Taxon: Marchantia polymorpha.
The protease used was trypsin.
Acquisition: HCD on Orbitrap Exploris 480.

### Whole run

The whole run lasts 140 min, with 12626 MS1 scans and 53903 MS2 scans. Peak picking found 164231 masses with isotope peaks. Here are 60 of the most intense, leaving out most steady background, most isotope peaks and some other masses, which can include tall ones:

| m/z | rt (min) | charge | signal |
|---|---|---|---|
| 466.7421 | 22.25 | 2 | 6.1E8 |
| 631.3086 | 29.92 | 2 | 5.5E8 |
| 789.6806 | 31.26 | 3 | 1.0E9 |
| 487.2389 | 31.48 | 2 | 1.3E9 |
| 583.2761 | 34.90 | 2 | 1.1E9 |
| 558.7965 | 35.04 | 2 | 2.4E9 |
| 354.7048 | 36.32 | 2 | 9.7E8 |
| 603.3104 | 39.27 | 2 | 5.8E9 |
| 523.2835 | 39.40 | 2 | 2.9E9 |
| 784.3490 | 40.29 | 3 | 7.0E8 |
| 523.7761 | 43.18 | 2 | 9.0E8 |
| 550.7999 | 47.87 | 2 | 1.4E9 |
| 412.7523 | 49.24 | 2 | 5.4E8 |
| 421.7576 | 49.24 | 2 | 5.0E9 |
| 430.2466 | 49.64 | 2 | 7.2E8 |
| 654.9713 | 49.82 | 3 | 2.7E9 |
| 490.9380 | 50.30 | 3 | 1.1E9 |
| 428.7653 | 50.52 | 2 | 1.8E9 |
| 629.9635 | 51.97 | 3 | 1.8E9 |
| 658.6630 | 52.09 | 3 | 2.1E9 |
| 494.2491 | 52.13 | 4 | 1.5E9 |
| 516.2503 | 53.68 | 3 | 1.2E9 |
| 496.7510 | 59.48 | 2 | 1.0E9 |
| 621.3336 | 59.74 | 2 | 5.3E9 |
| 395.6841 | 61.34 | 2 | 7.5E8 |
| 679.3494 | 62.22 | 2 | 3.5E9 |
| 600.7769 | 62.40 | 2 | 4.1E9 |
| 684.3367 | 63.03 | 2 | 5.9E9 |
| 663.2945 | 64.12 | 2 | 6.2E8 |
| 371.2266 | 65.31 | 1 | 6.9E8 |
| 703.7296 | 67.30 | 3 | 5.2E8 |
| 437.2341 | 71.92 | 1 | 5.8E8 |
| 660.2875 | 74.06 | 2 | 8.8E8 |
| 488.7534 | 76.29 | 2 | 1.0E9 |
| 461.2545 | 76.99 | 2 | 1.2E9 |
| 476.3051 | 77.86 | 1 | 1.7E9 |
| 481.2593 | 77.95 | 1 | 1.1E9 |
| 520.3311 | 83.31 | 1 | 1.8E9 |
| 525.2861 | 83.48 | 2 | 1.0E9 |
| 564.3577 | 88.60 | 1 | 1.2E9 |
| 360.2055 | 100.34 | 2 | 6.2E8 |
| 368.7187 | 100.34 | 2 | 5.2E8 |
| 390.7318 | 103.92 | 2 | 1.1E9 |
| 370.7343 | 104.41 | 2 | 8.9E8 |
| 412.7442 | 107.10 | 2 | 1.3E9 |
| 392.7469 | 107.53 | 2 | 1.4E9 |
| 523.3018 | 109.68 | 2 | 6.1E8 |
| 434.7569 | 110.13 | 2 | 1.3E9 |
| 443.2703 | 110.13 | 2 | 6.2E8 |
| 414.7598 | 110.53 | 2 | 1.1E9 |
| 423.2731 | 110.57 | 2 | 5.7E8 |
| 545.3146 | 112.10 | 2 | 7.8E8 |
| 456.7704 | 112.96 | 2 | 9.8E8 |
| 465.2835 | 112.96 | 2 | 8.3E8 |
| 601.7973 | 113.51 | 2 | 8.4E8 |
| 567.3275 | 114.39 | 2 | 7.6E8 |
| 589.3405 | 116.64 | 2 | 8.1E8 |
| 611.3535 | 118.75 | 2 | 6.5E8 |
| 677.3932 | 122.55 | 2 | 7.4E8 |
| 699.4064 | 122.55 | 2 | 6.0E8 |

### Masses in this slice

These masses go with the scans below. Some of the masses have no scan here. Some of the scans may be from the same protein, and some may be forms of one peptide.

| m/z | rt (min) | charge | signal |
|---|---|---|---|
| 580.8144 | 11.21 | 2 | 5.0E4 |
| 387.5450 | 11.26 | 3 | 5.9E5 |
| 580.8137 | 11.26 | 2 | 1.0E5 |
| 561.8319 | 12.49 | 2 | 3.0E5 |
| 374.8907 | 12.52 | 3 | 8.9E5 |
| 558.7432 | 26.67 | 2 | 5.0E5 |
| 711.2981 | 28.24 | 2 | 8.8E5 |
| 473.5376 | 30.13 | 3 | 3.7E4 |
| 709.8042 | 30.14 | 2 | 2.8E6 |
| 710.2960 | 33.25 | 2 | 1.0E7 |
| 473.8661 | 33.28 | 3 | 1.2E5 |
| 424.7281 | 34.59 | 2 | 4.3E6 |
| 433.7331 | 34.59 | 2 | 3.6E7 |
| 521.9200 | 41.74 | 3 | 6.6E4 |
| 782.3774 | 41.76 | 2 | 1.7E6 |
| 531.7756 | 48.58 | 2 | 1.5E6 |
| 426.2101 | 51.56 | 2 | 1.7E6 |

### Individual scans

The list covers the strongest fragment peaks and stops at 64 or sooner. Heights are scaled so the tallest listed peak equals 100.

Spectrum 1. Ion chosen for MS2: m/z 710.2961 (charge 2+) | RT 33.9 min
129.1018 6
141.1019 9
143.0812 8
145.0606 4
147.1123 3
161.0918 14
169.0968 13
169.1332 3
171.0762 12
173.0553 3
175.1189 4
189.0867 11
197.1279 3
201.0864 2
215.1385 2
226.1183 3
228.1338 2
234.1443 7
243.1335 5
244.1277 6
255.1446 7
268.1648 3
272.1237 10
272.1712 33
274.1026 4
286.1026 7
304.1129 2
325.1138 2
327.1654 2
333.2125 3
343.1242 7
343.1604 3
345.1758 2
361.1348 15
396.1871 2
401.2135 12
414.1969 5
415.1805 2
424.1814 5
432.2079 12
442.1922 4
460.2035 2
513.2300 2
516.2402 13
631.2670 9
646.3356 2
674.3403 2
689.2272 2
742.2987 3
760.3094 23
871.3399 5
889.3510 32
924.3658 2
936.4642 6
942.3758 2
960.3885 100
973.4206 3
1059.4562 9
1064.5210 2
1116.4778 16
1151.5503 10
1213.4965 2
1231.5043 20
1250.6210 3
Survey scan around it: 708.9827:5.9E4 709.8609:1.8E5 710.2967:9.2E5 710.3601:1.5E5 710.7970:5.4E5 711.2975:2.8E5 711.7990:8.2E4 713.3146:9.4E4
Match: STN[Deamidated]GVAEEDDEPR
Confidence: firm
Next best: nothing close
From: Putative rRNA methyltransferase (AXG93_1774s1070, A0A176W1Q6)
Peak assignments:
129.1018 6 n/a
141.1019 9 n/a
143.0812 8 n/a
145.0606 4 N[Deamidated]G-CO internal
147.1123 3 n/a
161.0918 14 a2
169.0968 13 n/a
169.1332 3 n/a
171.0762 12 b2-H2O
173.0553 3 N[Deamidated]G internal
175.1189 4 y1
189.0867 11 b2
197.1279 3 n/a
201.0864 2 AE internal
215.1385 2 n/a
226.1183 3 n/a
228.1338 2 GVA internal
234.1443 7 n/a
243.1335 5 n/a
244.1277 6 n/a
255.1446 7 y2-NH3
268.1648 3 n/a
272.1237 10 N[Deamidated]GV internal
272.1712 33 y2
274.1026 4 TN[Deamidated]G internal
286.1026 7 b3-H2O
304.1129 2 b3
325.1138 2 n/a
327.1654 2 n/a
333.2125 3 n/a
343.1242 7 b4-H2O
343.1604 3 N[Deamidated]GVA internal
345.1758 2 n/a
361.1348 15 b4
396.1871 2 n/a
401.2135 12 y3
414.1969 5 n/a
415.1805 2 n/a
424.1814 5 n/a
432.2079 12 a5
442.1922 4 b5-H2O
460.2035 2 b5
513.2300 2 b6-H2O
516.2402 13 y4
631.2670 9 y5
646.3356 2 n/a
674.3403 2 n/a
689.2272 2 n/a
742.2987 3 y6-H2O
760.3094 23 y6
871.3399 5 y7-H2O
889.3510 32 y7
924.3658 2 n/a
936.4642 6 n/a
942.3758 2 y8-H2O
960.3885 100 y8
973.4206 3 n/a
1059.4562 9 y9
1064.5210 2 n/a
1116.4778 16 y10
1151.5503 10 n/a
1213.4965 2 y11-H2O
1231.5043 20 y11
1250.6210 3 n/a

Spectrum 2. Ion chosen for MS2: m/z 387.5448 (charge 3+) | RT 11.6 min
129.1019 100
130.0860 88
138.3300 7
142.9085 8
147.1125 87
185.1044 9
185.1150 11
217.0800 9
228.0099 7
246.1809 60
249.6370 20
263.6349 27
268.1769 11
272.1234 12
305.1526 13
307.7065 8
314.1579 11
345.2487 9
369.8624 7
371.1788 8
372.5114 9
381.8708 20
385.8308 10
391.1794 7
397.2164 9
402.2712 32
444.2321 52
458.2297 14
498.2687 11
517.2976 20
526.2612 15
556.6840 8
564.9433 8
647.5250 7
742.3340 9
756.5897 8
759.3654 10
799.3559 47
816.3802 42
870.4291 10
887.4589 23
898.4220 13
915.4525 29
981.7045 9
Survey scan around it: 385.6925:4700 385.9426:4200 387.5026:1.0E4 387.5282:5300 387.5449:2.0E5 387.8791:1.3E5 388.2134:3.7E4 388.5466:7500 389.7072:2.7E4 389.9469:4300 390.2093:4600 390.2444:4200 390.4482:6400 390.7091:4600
Match: KREETN[Deamidated]GVVK
Confidence: firm
Next best: nothing close
From: Putative rRNA methyltransferase (AXG93_1774s1070, A0A176W1Q6)
Peak assignments:
129.1019 100 y1-H2O
130.0860 88 y1-NH3
138.3300 7 n/a
142.9085 8 n/a
147.1125 87 y1
185.1044 9 n/a
185.1150 11 n/a
217.0800 9 TN[Deamidated] internal
228.0099 7 n/a
246.1809 60 y2
249.6370 20 n/a
263.6349 27 b4-NH3^2
268.1769 11 b2-NH3
272.1234 12 N[Deamidated]GV internal
305.1526 13 n/a
307.7065 8 n/a
314.1579 11 b5-NH3^2
345.2487 9 y3
369.8624 7 n/a
371.1788 8 b6-H2O^2
372.5114 9 n/a
381.8708 20 precursor-NH3^3
385.8308 10 n/a
391.1794 7 n/a
397.2164 9 b3-NH3
402.2712 32 y4
444.2321 52 n/a
458.2297 14 b8^2
498.2687 11 n/a
517.2976 20 y5
526.2612 15 b4-NH3
556.6840 8 n/a
564.9433 8 n/a
647.5250 7 n/a
742.3340 9 b6-NH3
756.5897 8 n/a
759.3654 10 b6
799.3559 47 b7-NH3
816.3802 42 b7
870.4291 10 n/a
887.4589 23 a8
898.4220 13 b8-NH3
915.4525 29 b8
981.7045 9 n/a

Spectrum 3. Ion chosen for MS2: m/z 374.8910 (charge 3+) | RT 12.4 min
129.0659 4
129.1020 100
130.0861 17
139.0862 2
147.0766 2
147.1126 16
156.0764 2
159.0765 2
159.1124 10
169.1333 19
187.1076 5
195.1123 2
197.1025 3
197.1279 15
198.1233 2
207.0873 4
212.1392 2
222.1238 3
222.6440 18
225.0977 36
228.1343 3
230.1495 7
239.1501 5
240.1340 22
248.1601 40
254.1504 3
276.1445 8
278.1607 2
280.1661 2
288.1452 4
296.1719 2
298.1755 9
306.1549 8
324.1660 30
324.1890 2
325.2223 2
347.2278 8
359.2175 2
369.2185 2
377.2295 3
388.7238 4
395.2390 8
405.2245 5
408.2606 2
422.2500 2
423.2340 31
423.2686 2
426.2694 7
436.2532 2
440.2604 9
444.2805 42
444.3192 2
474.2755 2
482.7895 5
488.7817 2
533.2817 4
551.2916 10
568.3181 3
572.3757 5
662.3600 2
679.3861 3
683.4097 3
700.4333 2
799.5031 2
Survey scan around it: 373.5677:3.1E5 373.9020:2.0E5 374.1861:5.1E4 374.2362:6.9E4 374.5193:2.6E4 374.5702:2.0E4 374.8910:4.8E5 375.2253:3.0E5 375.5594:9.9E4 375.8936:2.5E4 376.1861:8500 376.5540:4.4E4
Match: HSVVQKPVTK
Confidence: firm
Next best: nothing close
From: Putative rRNA methyltransferase (AXG93_1774s1070, A0A176W1Q6)
Peak assignments:
129.0659 4 n/a
129.1020 100 y1-H2O
130.0861 17 y1-NH3
139.0862 2 n/a
147.0766 2 n/a
147.1126 16 y1
156.0764 2 n/a
159.0765 2 n/a
159.1124 10 SV-CO internal
169.1333 19 PV-CO internal
187.1076 5 SV internal
195.1123 2 n/a
197.1025 3 a2
197.1279 15 PV internal
198.1233 2 n/a
207.0873 4 b2-H2O
212.1392 2 n/a
222.1238 3 n/a
222.6440 18 y4^2
225.0977 36 b2
228.1343 3 VQ internal
230.1495 7 y2-H2O
239.1501 5 n/a
240.1340 22 n/a
248.1601 40 y2
254.1504 3 n/a
276.1445 8 n/a
278.1607 2 n/a
280.1661 2 PVT-H2O internal
288.1452 4 n/a
296.1719 2 a3
298.1755 9 PVT internal
306.1549 8 b3-H2O
324.1660 30 b3
324.1890 2 n/a
325.2223 2 KPV internal
347.2278 8 y3
359.2175 2 n/a
369.2185 2 precursor-NH3^3
377.2295 3 n/a
388.7238 4 b7^2
395.2390 8 a4
405.2245 5 b4-H2O
408.2606 2 n/a
422.2500 2 n/a
423.2340 31 b4
423.2686 2 n/a
426.2694 7 y4-H2O
436.2532 2 n/a
440.2604 9 n/a
444.2805 42 y4
444.3192 2 n/a
474.2755 2 n/a
482.7895 5 n/a
488.7817 2 b9^2
533.2817 4 b5-H2O
551.2916 10 b5
568.3181 3 n/a
572.3757 5 y5
662.3600 2 b6-NH3
679.3861 3 b6
683.4097 3 y6-NH3
700.4333 2 y6
799.5031 2 y7

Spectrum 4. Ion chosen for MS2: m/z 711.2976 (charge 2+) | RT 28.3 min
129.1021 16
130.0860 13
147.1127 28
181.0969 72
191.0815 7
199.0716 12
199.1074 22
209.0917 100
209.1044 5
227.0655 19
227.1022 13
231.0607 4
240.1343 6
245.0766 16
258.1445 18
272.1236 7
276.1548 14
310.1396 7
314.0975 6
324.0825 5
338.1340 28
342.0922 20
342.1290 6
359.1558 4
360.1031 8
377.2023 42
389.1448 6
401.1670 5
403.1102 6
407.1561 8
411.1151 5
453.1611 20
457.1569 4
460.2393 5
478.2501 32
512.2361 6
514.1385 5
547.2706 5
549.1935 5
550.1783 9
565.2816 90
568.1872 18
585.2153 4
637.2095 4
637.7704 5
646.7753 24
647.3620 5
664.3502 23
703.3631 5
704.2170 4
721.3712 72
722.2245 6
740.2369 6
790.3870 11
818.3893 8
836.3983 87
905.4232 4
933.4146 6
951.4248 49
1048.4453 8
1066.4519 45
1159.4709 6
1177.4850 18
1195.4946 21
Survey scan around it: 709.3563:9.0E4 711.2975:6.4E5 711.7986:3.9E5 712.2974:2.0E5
Match: EPEDDN[Deamidated]GVSTTEK
Confidence: firm
Next best: nothing close
From: Putative rRNA methyltransferase (AXG93_1774s1070, A0A176W1Q6)
Peak assignments:
129.1021 16 y1-H2O
130.0860 13 y1-NH3
147.1127 28 y1
181.0969 72 n/a
191.0815 7 n/a
199.0716 12 n/a
199.1074 22 a2
209.0917 100 b2-H2O
209.1044 5 n/a
227.0655 19 ED-H2O internal
227.1022 13 b2
231.0607 4 DD internal
240.1343 6 n/a
245.0766 16 ED internal
258.1445 18 y2-H2O
272.1236 7 N[Deamidated]GV internal
276.1548 14 y2
310.1396 7 n/a
314.0975 6 n/a
324.0825 5 n/a
338.1340 28 b3-H2O
342.0922 20 EDD-H2O internal
342.1290 6 PED internal
359.1558 4 N[Deamidated]GVS internal
360.1031 8 EDD internal
377.2023 42 y3
389.1448 6 n/a
401.1670 5 n/a
403.1102 6 DDN[Deamidated]G internal
407.1561 8 n/a
411.1151 5 n/a
453.1611 20 b4-H2O
457.1569 4 PEDD internal
460.2393 5 y4-H2O
478.2501 32 y4
512.2361 6 n/a
514.1385 5 n/a
547.2706 5 y5-H2O
549.1935 5 n/a
550.1783 9 n/a
565.2816 90 y5
568.1872 18 b5-H2O
585.2153 4 n/a
637.2095 4 n/a
637.7704 5 y12-H2O^2
646.7753 24 y12^2
647.3620 5 n/a
664.3502 23 y6
703.3631 5 y7-H2O
704.2170 4 n/a
721.3712 72 y7
722.2245 6 n/a
740.2369 6 b7-H2O
790.3870 11 n/a
818.3893 8 y8-H2O
836.3983 87 y8
905.4232 4 n/a
933.4146 6 y9-H2O
951.4248 49 y9
1048.4453 8 y10-H2O
1066.4519 45 y10
1159.4709 6 n/a
1177.4850 18 y11-H2O
1195.4946 21 y11

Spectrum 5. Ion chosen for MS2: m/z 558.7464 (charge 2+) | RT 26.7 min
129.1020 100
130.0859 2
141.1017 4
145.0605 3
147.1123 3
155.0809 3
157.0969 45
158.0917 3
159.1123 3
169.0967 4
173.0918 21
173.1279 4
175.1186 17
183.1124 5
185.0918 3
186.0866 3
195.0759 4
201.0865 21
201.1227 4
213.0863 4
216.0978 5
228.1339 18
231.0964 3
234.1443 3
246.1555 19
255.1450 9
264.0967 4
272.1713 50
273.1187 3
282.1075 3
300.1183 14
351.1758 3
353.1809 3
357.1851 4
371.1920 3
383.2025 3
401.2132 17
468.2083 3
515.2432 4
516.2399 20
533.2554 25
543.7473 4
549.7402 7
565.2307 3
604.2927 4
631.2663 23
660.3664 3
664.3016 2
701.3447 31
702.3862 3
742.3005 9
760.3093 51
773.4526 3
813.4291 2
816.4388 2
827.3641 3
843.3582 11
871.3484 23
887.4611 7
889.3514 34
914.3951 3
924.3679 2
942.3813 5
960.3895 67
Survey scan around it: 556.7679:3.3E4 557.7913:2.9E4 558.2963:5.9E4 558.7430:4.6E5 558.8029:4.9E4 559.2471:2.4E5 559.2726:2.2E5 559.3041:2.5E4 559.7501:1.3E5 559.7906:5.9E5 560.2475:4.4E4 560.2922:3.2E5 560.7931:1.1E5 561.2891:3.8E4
Compared with scan 1, the neutral mass is about 303.10 Da lighter. The peaks in common include that scan's y1, y2, y3, y4, y5, y6, y7 and y8.
Match: GVAEEDDEPR
Confidence: good
Next best: nothing close
From: Putative rRNA methyltransferase (AXG93_1774s1070, A0A176W1Q6)
Peak assignments:
129.1020 100 a2
130.0859 2 n/a
141.1017 4 n/a
145.0605 3 n/a
147.1123 3 n/a
155.0809 3 n/a
157.0969 45 b2
158.0917 3 y1-NH3
159.1123 3 n/a
169.0967 4 n/a
173.0918 21 AE-CO internal
173.1279 4 n/a
175.1186 17 y1
183.1124 5 n/a
185.0918 3 n/a
186.0866 3 n/a
195.0759 4 n/a
201.0865 21 AE internal
201.1227 4 n/a
213.0863 4 n/a
216.0978 5 n/a
228.1339 18 b3
231.0964 3 n/a
234.1443 3 n/a
246.1555 19 n/a
255.1450 9 y2-NH3
264.0967 4 n/a
272.1713 50 y2
273.1187 3 n/a
282.1075 3 n/a
300.1183 14 n/a
351.1758 3 n/a
353.1809 3 n/a
357.1851 4 n/a
371.1920 3 n/a
383.2025 3 y3-H2O
401.2132 17 y3
468.2083 3 b5-H2O
515.2432 4 n/a
516.2399 20 y4
533.2554 25 n/a
543.7473 4 n/a
549.7402 7 precursor-H2O^2
565.2307 3 n/a
604.2927 4 n/a
631.2663 23 y5
660.3664 3 n/a
664.3016 2 n/a
701.3447 31 n/a
702.3862 3 n/a
742.3005 9 y6-H2O
760.3093 51 y6
773.4526 3 n/a
813.4291 2 n/a
816.4388 2 n/a
827.3641 3 n/a
843.3582 11 n/a
871.3484 23 y7-H2O
887.4611 7 n/a
889.3514 34 y7
914.3951 3 n/a
924.3679 2 n/a
942.3813 5 n/a
960.3895 67 y8

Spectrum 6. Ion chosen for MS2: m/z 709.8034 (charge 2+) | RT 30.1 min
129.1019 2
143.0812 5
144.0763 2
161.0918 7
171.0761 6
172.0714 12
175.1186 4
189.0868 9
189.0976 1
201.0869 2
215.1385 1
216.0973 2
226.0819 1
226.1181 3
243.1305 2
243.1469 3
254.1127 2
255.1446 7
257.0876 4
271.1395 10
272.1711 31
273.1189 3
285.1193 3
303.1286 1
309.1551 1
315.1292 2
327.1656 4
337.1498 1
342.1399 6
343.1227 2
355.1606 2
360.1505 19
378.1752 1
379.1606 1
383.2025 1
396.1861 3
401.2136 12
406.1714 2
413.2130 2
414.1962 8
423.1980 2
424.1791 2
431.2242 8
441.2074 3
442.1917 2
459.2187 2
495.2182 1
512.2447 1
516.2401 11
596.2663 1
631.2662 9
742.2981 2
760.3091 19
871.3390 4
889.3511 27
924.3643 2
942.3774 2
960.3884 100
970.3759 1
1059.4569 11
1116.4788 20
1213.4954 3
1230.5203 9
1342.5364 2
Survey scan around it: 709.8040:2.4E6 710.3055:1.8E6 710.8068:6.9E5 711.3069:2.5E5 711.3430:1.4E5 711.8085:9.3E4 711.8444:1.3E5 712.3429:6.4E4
Against scan 1, the neutral mass is about 0.99 Da lighter. Shared peaks include scan 1's y3, y4, y5, y6, y7, y8, y9 and y10. Shifted by that mass: scan 1's b3 to 303.1286, b4 to 360.1505, b5 to 459.2187, y11 to 1230.5203.
Match: STNGVAEEDDEPR
Confidence: firm
Next best: nothing close
From: Putative rRNA methyltransferase (AXG93_1774s1070, A0A176W1Q6)
Peak assignments:
129.1019 2 n/a
143.0812 5 n/a
144.0763 2 NG-CO internal
161.0918 7 a2
171.0761 6 b2-H2O
172.0714 12 NG internal
175.1186 4 y1
189.0868 9 b2
189.0976 1 n/a
201.0869 2 AE internal
215.1385 1 n/a
216.0973 2 TN internal
226.0819 1 n/a
226.1181 3 n/a
243.1305 2 n/a
243.1469 3 n/a
254.1127 2 n/a
255.1446 7 y2-NH3
257.0876 4 n/a
271.1395 10 NGV internal
272.1711 31 y2
273.1189 3 TNG internal
285.1193 3 b3-H2O
303.1286 1 b3
309.1551 1 n/a
315.1292 2 n/a
327.1656 4 n/a
337.1498 1 n/a
342.1399 6 b4-H2O
343.1227 2 b4-NH3
355.1606 2 n/a
360.1505 19 b4
378.1752 1 n/a
379.1606 1 n/a
383.2025 1 y3-H2O
396.1861 3 n/a
401.2136 12 y3
406.1714 2 n/a
413.2130 2 n/a
414.1962 8 n/a
423.1980 2 n/a
424.1791 2 n/a
431.2242 8 a5
441.2074 3 b5-H2O
442.1917 2 b5-NH3
459.2187 2 b5
495.2182 1 n/a
512.2447 1 b6-H2O
516.2401 11 y4
596.2663 1 n/a
631.2662 9 y5
742.2981 2 y6-H2O
760.3091 19 y6
871.3390 4 y7-H2O
889.3511 27 y7
924.3643 2 n/a
942.3774 2 y8-H2O
960.3884 100 y8
970.3759 1 n/a
1059.4569 11 y9
1116.4788 20 y10
1213.4954 3 y11-NH3
1230.5203 9 y11
1342.5364 2 n/a

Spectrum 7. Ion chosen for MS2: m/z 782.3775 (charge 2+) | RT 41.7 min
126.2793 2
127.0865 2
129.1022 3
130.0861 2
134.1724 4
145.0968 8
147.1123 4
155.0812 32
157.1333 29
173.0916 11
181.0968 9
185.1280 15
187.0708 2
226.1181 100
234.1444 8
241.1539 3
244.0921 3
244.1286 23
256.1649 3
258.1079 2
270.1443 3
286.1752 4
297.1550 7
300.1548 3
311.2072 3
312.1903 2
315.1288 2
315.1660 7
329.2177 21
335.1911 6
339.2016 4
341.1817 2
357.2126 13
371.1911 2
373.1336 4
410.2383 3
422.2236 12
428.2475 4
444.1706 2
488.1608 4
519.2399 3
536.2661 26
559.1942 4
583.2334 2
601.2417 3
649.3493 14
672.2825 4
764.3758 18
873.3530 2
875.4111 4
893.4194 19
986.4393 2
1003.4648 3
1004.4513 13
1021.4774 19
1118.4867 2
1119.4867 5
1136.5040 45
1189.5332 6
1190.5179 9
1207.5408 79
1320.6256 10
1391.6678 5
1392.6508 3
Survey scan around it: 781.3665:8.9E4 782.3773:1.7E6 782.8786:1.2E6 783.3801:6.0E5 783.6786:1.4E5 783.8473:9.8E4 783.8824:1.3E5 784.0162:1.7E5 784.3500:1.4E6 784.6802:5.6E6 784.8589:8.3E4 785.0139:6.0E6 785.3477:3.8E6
Match: ATAIADQEDINSTSK
Confidence: firm
Next best: nothing close
From: Putative rRNA methyltransferase (AXG93_1774s1070, A0A176W1Q6)
Peak assignments:
126.2793 2 n/a
127.0865 2 n/a
129.1022 3 y1-H2O
130.0861 2 y1-NH3
134.1724 4 n/a
145.0968 8 a2
147.1123 4 y1
155.0812 32 b2-H2O
157.1333 29 AI-CO internal
173.0916 11 b2
181.0968 9 n/a
185.1280 15 AI internal
187.0708 2 AD internal
226.1181 100 b3-H2O
234.1444 8 y2
241.1539 3 n/a
244.0921 3 DQ internal
244.1286 23 b3
256.1649 3 AIA internal
258.1079 2 QE internal
270.1443 3 n/a
286.1752 4 TAI internal
297.1550 7 INS-H2O internal
300.1548 3 IAD internal
311.2072 3 n/a
312.1903 2 n/a
315.1288 2 ADQ internal
315.1660 7 INS internal
329.2177 21 a4
335.1911 6 y3
339.2016 4 b4-H2O
341.1817 2 n/a
357.2126 13 b4
371.1911 2 AIAD internal
373.1336 4 DQE internal
410.2383 3 b5-H2O
422.2236 12 y4
428.2475 4 b5
444.1706 2 ADQE internal
488.1608 4 DQED internal
519.2399 3 y5-NH3
536.2661 26 y5
559.1942 4 n/a
583.2334 2 n/a
601.2417 3 n/a
649.3493 14 y6
672.2825 4 n/a
764.3758 18 y7
873.3530 2 n/a
875.4111 4 y8-H2O
893.4194 19 y8
986.4393 2 n/a
1003.4648 3 y9-H2O
1004.4513 13 y9-NH3
1021.4774 19 y9
1118.4867 2 y10-H2O
1119.4867 5 y10-NH3
1136.5040 45 y10
1189.5332 6 y11-H2O
1190.5179 9 y11-NH3
1207.5408 79 y11
1320.6256 10 y12
1391.6678 5 y13
1392.6508 3 n/a

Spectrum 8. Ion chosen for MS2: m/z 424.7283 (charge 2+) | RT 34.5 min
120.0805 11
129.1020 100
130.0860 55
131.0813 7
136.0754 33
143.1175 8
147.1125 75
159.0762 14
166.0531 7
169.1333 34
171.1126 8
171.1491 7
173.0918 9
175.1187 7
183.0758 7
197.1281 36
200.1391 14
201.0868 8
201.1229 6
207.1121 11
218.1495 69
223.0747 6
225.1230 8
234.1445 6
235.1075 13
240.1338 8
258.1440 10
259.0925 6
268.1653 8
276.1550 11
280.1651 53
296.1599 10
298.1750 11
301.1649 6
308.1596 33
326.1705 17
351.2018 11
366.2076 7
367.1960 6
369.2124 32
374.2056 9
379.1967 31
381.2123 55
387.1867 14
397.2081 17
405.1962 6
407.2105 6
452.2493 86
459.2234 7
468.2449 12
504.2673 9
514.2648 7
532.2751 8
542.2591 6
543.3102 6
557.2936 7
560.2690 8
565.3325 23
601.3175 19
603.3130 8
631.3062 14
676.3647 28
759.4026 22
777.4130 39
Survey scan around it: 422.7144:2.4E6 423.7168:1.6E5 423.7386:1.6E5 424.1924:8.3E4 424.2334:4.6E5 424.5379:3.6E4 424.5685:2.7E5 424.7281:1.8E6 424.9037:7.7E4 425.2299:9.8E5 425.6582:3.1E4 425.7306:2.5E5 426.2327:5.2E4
Match: AET[Dehydrated]LAYAK
Confidence: fair
Next best: AE[Dehydrated]TLAYAK (speculative)
Too few site-determining ions to place the modification firmly.
From: Putative rRNA methyltransferase (AXG93_1774s1070, A0A176W1Q6)
Peak assignments, taking the likeliest candidate:
120.0805 11 n/a
129.1020 100 y1-H2O
130.0860 55 y1-NH3
131.0813 7 n/a
136.0754 33 imm. Y
143.1175 8 n/a
147.1125 75 y1
159.0762 14 n/a
166.0531 7 n/a
169.1333 34 T[Dehydrated]L-CO internal
171.1126 8 n/a
171.1491 7 n/a
173.0918 9 a2
175.1187 7 n/a
183.0758 7 b2-H2O
197.1281 36 T[Dehydrated]L internal
200.1391 14 y2-H2O
201.0868 8 b2
201.1229 6 y2-NH3
207.1121 11 AY-CO internal
218.1495 69 y2
223.0747 6 n/a
225.1230 8 n/a
234.1445 6 n/a
235.1075 13 AY internal
240.1338 8 n/a
258.1440 10 n/a
259.0925 6 n/a
268.1653 8 T[Dehydrated]LA internal
276.1550 11 n/a
280.1651 53 n/a
296.1599 10 n/a
298.1750 11 n/a
301.1649 6 n/a
308.1596 33 ET[Dehydrated]L-H2O internal
326.1705 17 ET[Dehydrated]L internal
351.2018 11 n/a
366.2076 7 n/a
367.1960 6 n/a
369.2124 32 a4
374.2056 9 n/a
379.1967 31 b4-H2O
381.2123 55 y3
387.1867 14 n/a
397.2081 17 b4
405.1962 6 n/a
407.2105 6 n/a
452.2493 86 y4
459.2234 7 n/a
468.2449 12 b5
504.2673 9 n/a
514.2648 7 n/a
532.2751 8 n/a
542.2591 6 n/a
543.3102 6 n/a
557.2936 7 n/a
560.2690 8 n/a
565.3325 23 y5
601.3175 19 n/a
603.3130 8 a6
631.3062 14 b6
676.3647 28 n/a
759.4026 22 y7-H2O
777.4130 39 y7

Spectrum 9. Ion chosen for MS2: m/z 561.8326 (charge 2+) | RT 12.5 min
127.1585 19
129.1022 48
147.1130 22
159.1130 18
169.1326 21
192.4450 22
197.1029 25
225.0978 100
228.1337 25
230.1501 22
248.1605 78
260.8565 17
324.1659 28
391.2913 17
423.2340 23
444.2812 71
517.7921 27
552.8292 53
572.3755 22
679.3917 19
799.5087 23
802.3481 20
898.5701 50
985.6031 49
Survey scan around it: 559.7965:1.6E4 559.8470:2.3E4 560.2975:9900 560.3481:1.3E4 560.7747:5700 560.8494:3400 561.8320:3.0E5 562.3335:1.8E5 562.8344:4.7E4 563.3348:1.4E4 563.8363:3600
The same neutral mass as scan 3, in a different charge state and at about the same time. The peaks in common include that scan's b3, b4, b6, y1, y2, y4, y5 and y7.
Match: HSVVQKPVTK
Confidence: firm
Next best: nothing close
From: Putative rRNA methyltransferase (AXG93_1774s1070, A0A176W1Q6)
Peak assignments:
127.1585 19 n/a
129.1022 48 y1-H2O
147.1130 22 y1
159.1130 18 n/a
169.1326 21 n/a
192.4450 22 n/a
197.1029 25 a2
225.0978 100 b2
228.1337 25 VQ internal
230.1501 22 y2-H2O
248.1605 78 y2
260.8565 17 n/a
324.1659 28 b3
391.2913 17 n/a
423.2340 23 b4
444.2812 71 y4
517.7921 27 n/a
552.8292 53 precursor-H2O^2
572.3755 22 y5
679.3917 19 b6
799.5087 23 y7
802.3481 20 n/a
898.5701 50 y8
985.6031 49 y9

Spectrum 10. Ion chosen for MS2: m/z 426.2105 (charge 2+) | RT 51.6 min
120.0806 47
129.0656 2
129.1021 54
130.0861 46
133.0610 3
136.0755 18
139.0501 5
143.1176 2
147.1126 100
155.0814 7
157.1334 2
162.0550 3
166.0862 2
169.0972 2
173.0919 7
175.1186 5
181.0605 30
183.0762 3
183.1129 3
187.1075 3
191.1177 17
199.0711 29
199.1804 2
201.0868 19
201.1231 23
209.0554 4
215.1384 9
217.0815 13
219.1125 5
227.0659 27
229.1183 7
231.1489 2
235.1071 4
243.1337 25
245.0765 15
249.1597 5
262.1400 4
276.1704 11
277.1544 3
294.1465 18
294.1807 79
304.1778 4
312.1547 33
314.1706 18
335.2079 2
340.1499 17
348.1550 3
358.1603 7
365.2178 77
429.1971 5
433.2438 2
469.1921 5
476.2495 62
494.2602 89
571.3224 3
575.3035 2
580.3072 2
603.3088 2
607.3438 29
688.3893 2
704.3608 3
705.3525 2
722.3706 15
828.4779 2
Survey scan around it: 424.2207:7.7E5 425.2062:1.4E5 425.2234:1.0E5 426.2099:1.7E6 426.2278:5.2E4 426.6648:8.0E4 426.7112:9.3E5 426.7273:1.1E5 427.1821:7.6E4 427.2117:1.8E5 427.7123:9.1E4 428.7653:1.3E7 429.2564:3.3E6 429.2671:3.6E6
Match: EDIEAFK
Confidence: firm
Next best: nothing close
From: Putative rRNA methyltransferase (AXG93_1774s1070, A0A176W1Q6)
Peak assignments:
120.0806 47 imm. F
129.0656 2 n/a
129.1021 54 y1-H2O
130.0861 46 y1-NH3
133.0610 3 n/a
136.0755 18 n/a
139.0501 5 n/a
143.1176 2 n/a
147.1126 100 y1
155.0814 7 n/a
157.1334 2 n/a
162.0550 3 n/a
166.0862 2 n/a
169.0972 2 n/a
173.0919 7 EA-CO internal
175.1186 5 n/a
181.0605 30 n/a
183.0762 3 EA-H2O internal
183.1129 3 n/a
187.1075 3 n/a
191.1177 17 AF-CO internal
199.0711 29 n/a
199.1804 2 n/a
201.0868 19 EA internal
201.1231 23 DI-CO internal
209.0554 4 n/a
215.1384 9 IE-CO internal
217.0815 13 a2
219.1125 5 AF internal
227.0659 27 b2-H2O
229.1183 7 DI internal
231.1489 2 n/a
235.1071 4 n/a
243.1337 25 IE internal
245.0765 15 b2
249.1597 5 n/a
262.1400 4 n/a
276.1704 11 y2-H2O
277.1544 3 y2-NH3
294.1465 18 n/a
294.1807 79 y2
304.1778 4 y5^2
312.1547 33 n/a
314.1706 18 IEA internal
335.2079 2 n/a
340.1499 17 b3-H2O
348.1550 3 EAF internal
358.1603 7 b3
365.2178 77 y3
429.1971 5 DIEA internal
433.2438 2 n/a
469.1921 5 b4-H2O
476.2495 62 y4-H2O
494.2602 89 y4
571.3224 3 n/a
575.3035 2 n/a
580.3072 2 n/a
603.3088 2 n/a
607.3438 29 y5
688.3893 2 n/a
704.3608 3 y6-H2O
705.3525 2 n/a
722.3706 15 y6
828.4779 2 n/a

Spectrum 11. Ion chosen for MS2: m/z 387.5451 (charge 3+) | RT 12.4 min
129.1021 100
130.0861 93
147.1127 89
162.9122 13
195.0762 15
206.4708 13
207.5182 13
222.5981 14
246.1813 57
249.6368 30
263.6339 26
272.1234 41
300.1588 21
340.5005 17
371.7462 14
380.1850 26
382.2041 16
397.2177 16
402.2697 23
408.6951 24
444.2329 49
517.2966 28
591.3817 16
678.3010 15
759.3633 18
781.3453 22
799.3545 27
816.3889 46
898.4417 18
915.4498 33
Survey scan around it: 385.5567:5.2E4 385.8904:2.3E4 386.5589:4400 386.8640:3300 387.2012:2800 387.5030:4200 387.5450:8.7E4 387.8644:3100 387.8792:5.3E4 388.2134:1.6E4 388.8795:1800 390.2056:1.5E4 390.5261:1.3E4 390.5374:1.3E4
Same precursor as scan 2. Shared peaks include scan 2's b6, b7, b8, y1, y2, y4 and y5.
Match: KREETN[Deamidated]GVVK
Confidence: firm
Next best: nothing close
From: Putative rRNA methyltransferase (AXG93_1774s1070, A0A176W1Q6)
Peak assignments:
129.1021 100 y1-H2O
130.0861 93 y1-NH3
147.1127 89 y1
162.9122 13 n/a
195.0762 15 n/a
206.4708 13 n/a
207.5182 13 n/a
222.5981 14 n/a
246.1813 57 y2
249.6368 30 n/a
263.6339 26 b4-NH3^2
272.1234 41 N[Deamidated]GV internal
300.1588 21 n/a
340.5005 17 n/a
371.7462 14 n/a
380.1850 26 b6^2
382.2041 16 n/a
397.2177 16 b3-NH3
402.2697 23 y4
408.6951 24 b7^2
444.2329 49 n/a
517.2966 28 y5
591.3817 16 n/a
678.3010 15 n/a
759.3633 18 b6
781.3453 22 n/a
799.3545 27 b7-NH3
816.3889 46 b7
898.4417 18 n/a
915.4498 33 b8

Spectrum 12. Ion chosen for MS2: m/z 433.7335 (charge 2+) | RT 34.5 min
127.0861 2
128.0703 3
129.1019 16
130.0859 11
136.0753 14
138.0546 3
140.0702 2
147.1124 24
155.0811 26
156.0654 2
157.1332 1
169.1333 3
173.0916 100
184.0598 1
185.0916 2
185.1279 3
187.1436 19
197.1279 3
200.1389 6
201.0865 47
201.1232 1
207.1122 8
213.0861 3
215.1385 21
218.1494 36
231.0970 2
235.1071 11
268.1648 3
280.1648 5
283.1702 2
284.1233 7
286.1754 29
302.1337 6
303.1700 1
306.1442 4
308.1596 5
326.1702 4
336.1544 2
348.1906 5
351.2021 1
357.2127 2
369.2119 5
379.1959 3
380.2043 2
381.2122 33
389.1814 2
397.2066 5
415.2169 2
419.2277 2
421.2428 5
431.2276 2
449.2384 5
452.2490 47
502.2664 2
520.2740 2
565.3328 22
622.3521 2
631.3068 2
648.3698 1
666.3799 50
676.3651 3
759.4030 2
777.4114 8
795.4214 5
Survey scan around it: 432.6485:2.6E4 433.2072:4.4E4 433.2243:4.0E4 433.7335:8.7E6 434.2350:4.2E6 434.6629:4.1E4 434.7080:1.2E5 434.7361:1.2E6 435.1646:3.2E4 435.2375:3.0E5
Match: AETLAYAK
Confidence: firm
Next best: nothing close
From: Putative rRNA methyltransferase (AXG93_1774s1070, A0A176W1Q6)
Peak assignments:
127.0861 2 n/a
128.0703 3 n/a
129.1019 16 y1-H2O
130.0859 11 y1-NH3
136.0753 14 imm. Y
138.0546 3 n/a
140.0702 2 n/a
147.1124 24 y1
155.0811 26 n/a
156.0654 2 n/a
157.1332 1 LA-CO internal
169.1333 3 n/a
173.0916 100 a2
184.0598 1 n/a
185.0916 2 n/a
185.1279 3 LA internal
187.1436 19 TL-CO internal
197.1279 3 TL-H2O internal
200.1389 6 y2-H2O
201.0865 47 b2
201.1232 1 y2-NH3
207.1122 8 AY-CO internal
213.0861 3 ET-H2O internal
215.1385 21 TL internal
218.1494 36 y2
231.0970 2 ET internal
235.1071 11 AY internal
268.1648 3 TLA-H2O internal
280.1648 5 n/a
283.1702 2 y5^2
284.1233 7 b3-H2O
286.1754 29 TLA internal
302.1337 6 b3
303.1700 1 n/a
306.1442 4 AYA internal
308.1596 5 n/a
326.1702 4 n/a
336.1544 2 n/a
348.1906 5 LAY internal
351.2021 1 n/a
357.2127 2 n/a
369.2119 5 n/a
379.1959 3 n/a
380.2043 2 n/a
381.2122 33 y3
389.1814 2 n/a
397.2066 5 b4-H2O
415.2169 2 b4
419.2277 2 LAYA internal
421.2428 5 n/a
431.2276 2 n/a
449.2384 5 TLAY internal
452.2490 47 y4
502.2664 2 n/a
520.2740 2 n/a
565.3328 22 y5
622.3521 2 n/a
631.3068 2 b6-H2O
648.3698 1 y6-H2O
666.3799 50 y6
676.3651 3 n/a
759.4030 2 n/a
777.4114 8 y7-H2O
795.4214 5 y7

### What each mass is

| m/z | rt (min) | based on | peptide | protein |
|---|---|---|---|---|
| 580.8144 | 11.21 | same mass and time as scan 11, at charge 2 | KREETN[Deamidated]GVVK | Putative rRNA methyltransferase (A0A176W1Q6) |
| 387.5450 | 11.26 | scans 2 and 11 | KREETN[Deamidated]GVVK | Putative rRNA methyltransferase (A0A176W1Q6) |
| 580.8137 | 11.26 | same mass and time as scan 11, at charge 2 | KREETN[Deamidated]GVVK | Putative rRNA methyltransferase (A0A176W1Q6) |
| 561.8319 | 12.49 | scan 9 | HSVVQKPVTK | Putative rRNA methyltransferase (A0A176W1Q6) |
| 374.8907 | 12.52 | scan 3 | HSVVQKPVTK | Putative rRNA methyltransferase (A0A176W1Q6) |
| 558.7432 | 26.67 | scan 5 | GVAEEDDEPR | Putative rRNA methyltransferase (A0A176W1Q6) |
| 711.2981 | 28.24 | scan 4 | EPEDDN[Deamidated]GVSTTEK | Putative rRNA methyltransferase (A0A176W1Q6) |
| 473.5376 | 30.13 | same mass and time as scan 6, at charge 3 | STNGVAEEDDEPR | Putative rRNA methyltransferase (A0A176W1Q6) |
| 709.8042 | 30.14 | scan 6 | STNGVAEEDDEPR | Putative rRNA methyltransferase (A0A176W1Q6) |
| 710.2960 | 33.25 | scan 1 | STN[Deamidated]GVAEEDDEPR | Putative rRNA methyltransferase (A0A176W1Q6) |
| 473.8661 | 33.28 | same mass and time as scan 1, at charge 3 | STN[Deamidated]GVAEEDDEPR | Putative rRNA methyltransferase (A0A176W1Q6) |
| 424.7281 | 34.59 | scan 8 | AET[Dehydrated]LAYAK (site uncertain) | Putative rRNA methyltransferase (A0A176W1Q6) |
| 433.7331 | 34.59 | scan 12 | AETLAYAK | Putative rRNA methyltransferase (A0A176W1Q6) |
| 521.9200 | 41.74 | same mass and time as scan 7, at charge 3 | ATAIADQEDINSTSK | Putative rRNA methyltransferase (A0A176W1Q6) |
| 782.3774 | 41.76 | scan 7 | ATAIADQEDINSTSK | Putative rRNA methyltransferase (A0A176W1Q6) |
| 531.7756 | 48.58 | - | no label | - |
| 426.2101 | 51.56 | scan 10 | EDIEAFK | Putative rRNA methyltransferase (A0A176W1Q6) |

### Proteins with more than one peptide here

- Scans 1, 2, 3, 4, 5, 6, 7, 8, 9, 10, 11 and 12: 8 peptides of Putative rRNA methyltransferase (AXG93_1774s1070, A0A176W1Q6). These scans cover residues 586-598, 601-623, 661-668, 705-721 and 757-771 of its 866 residues.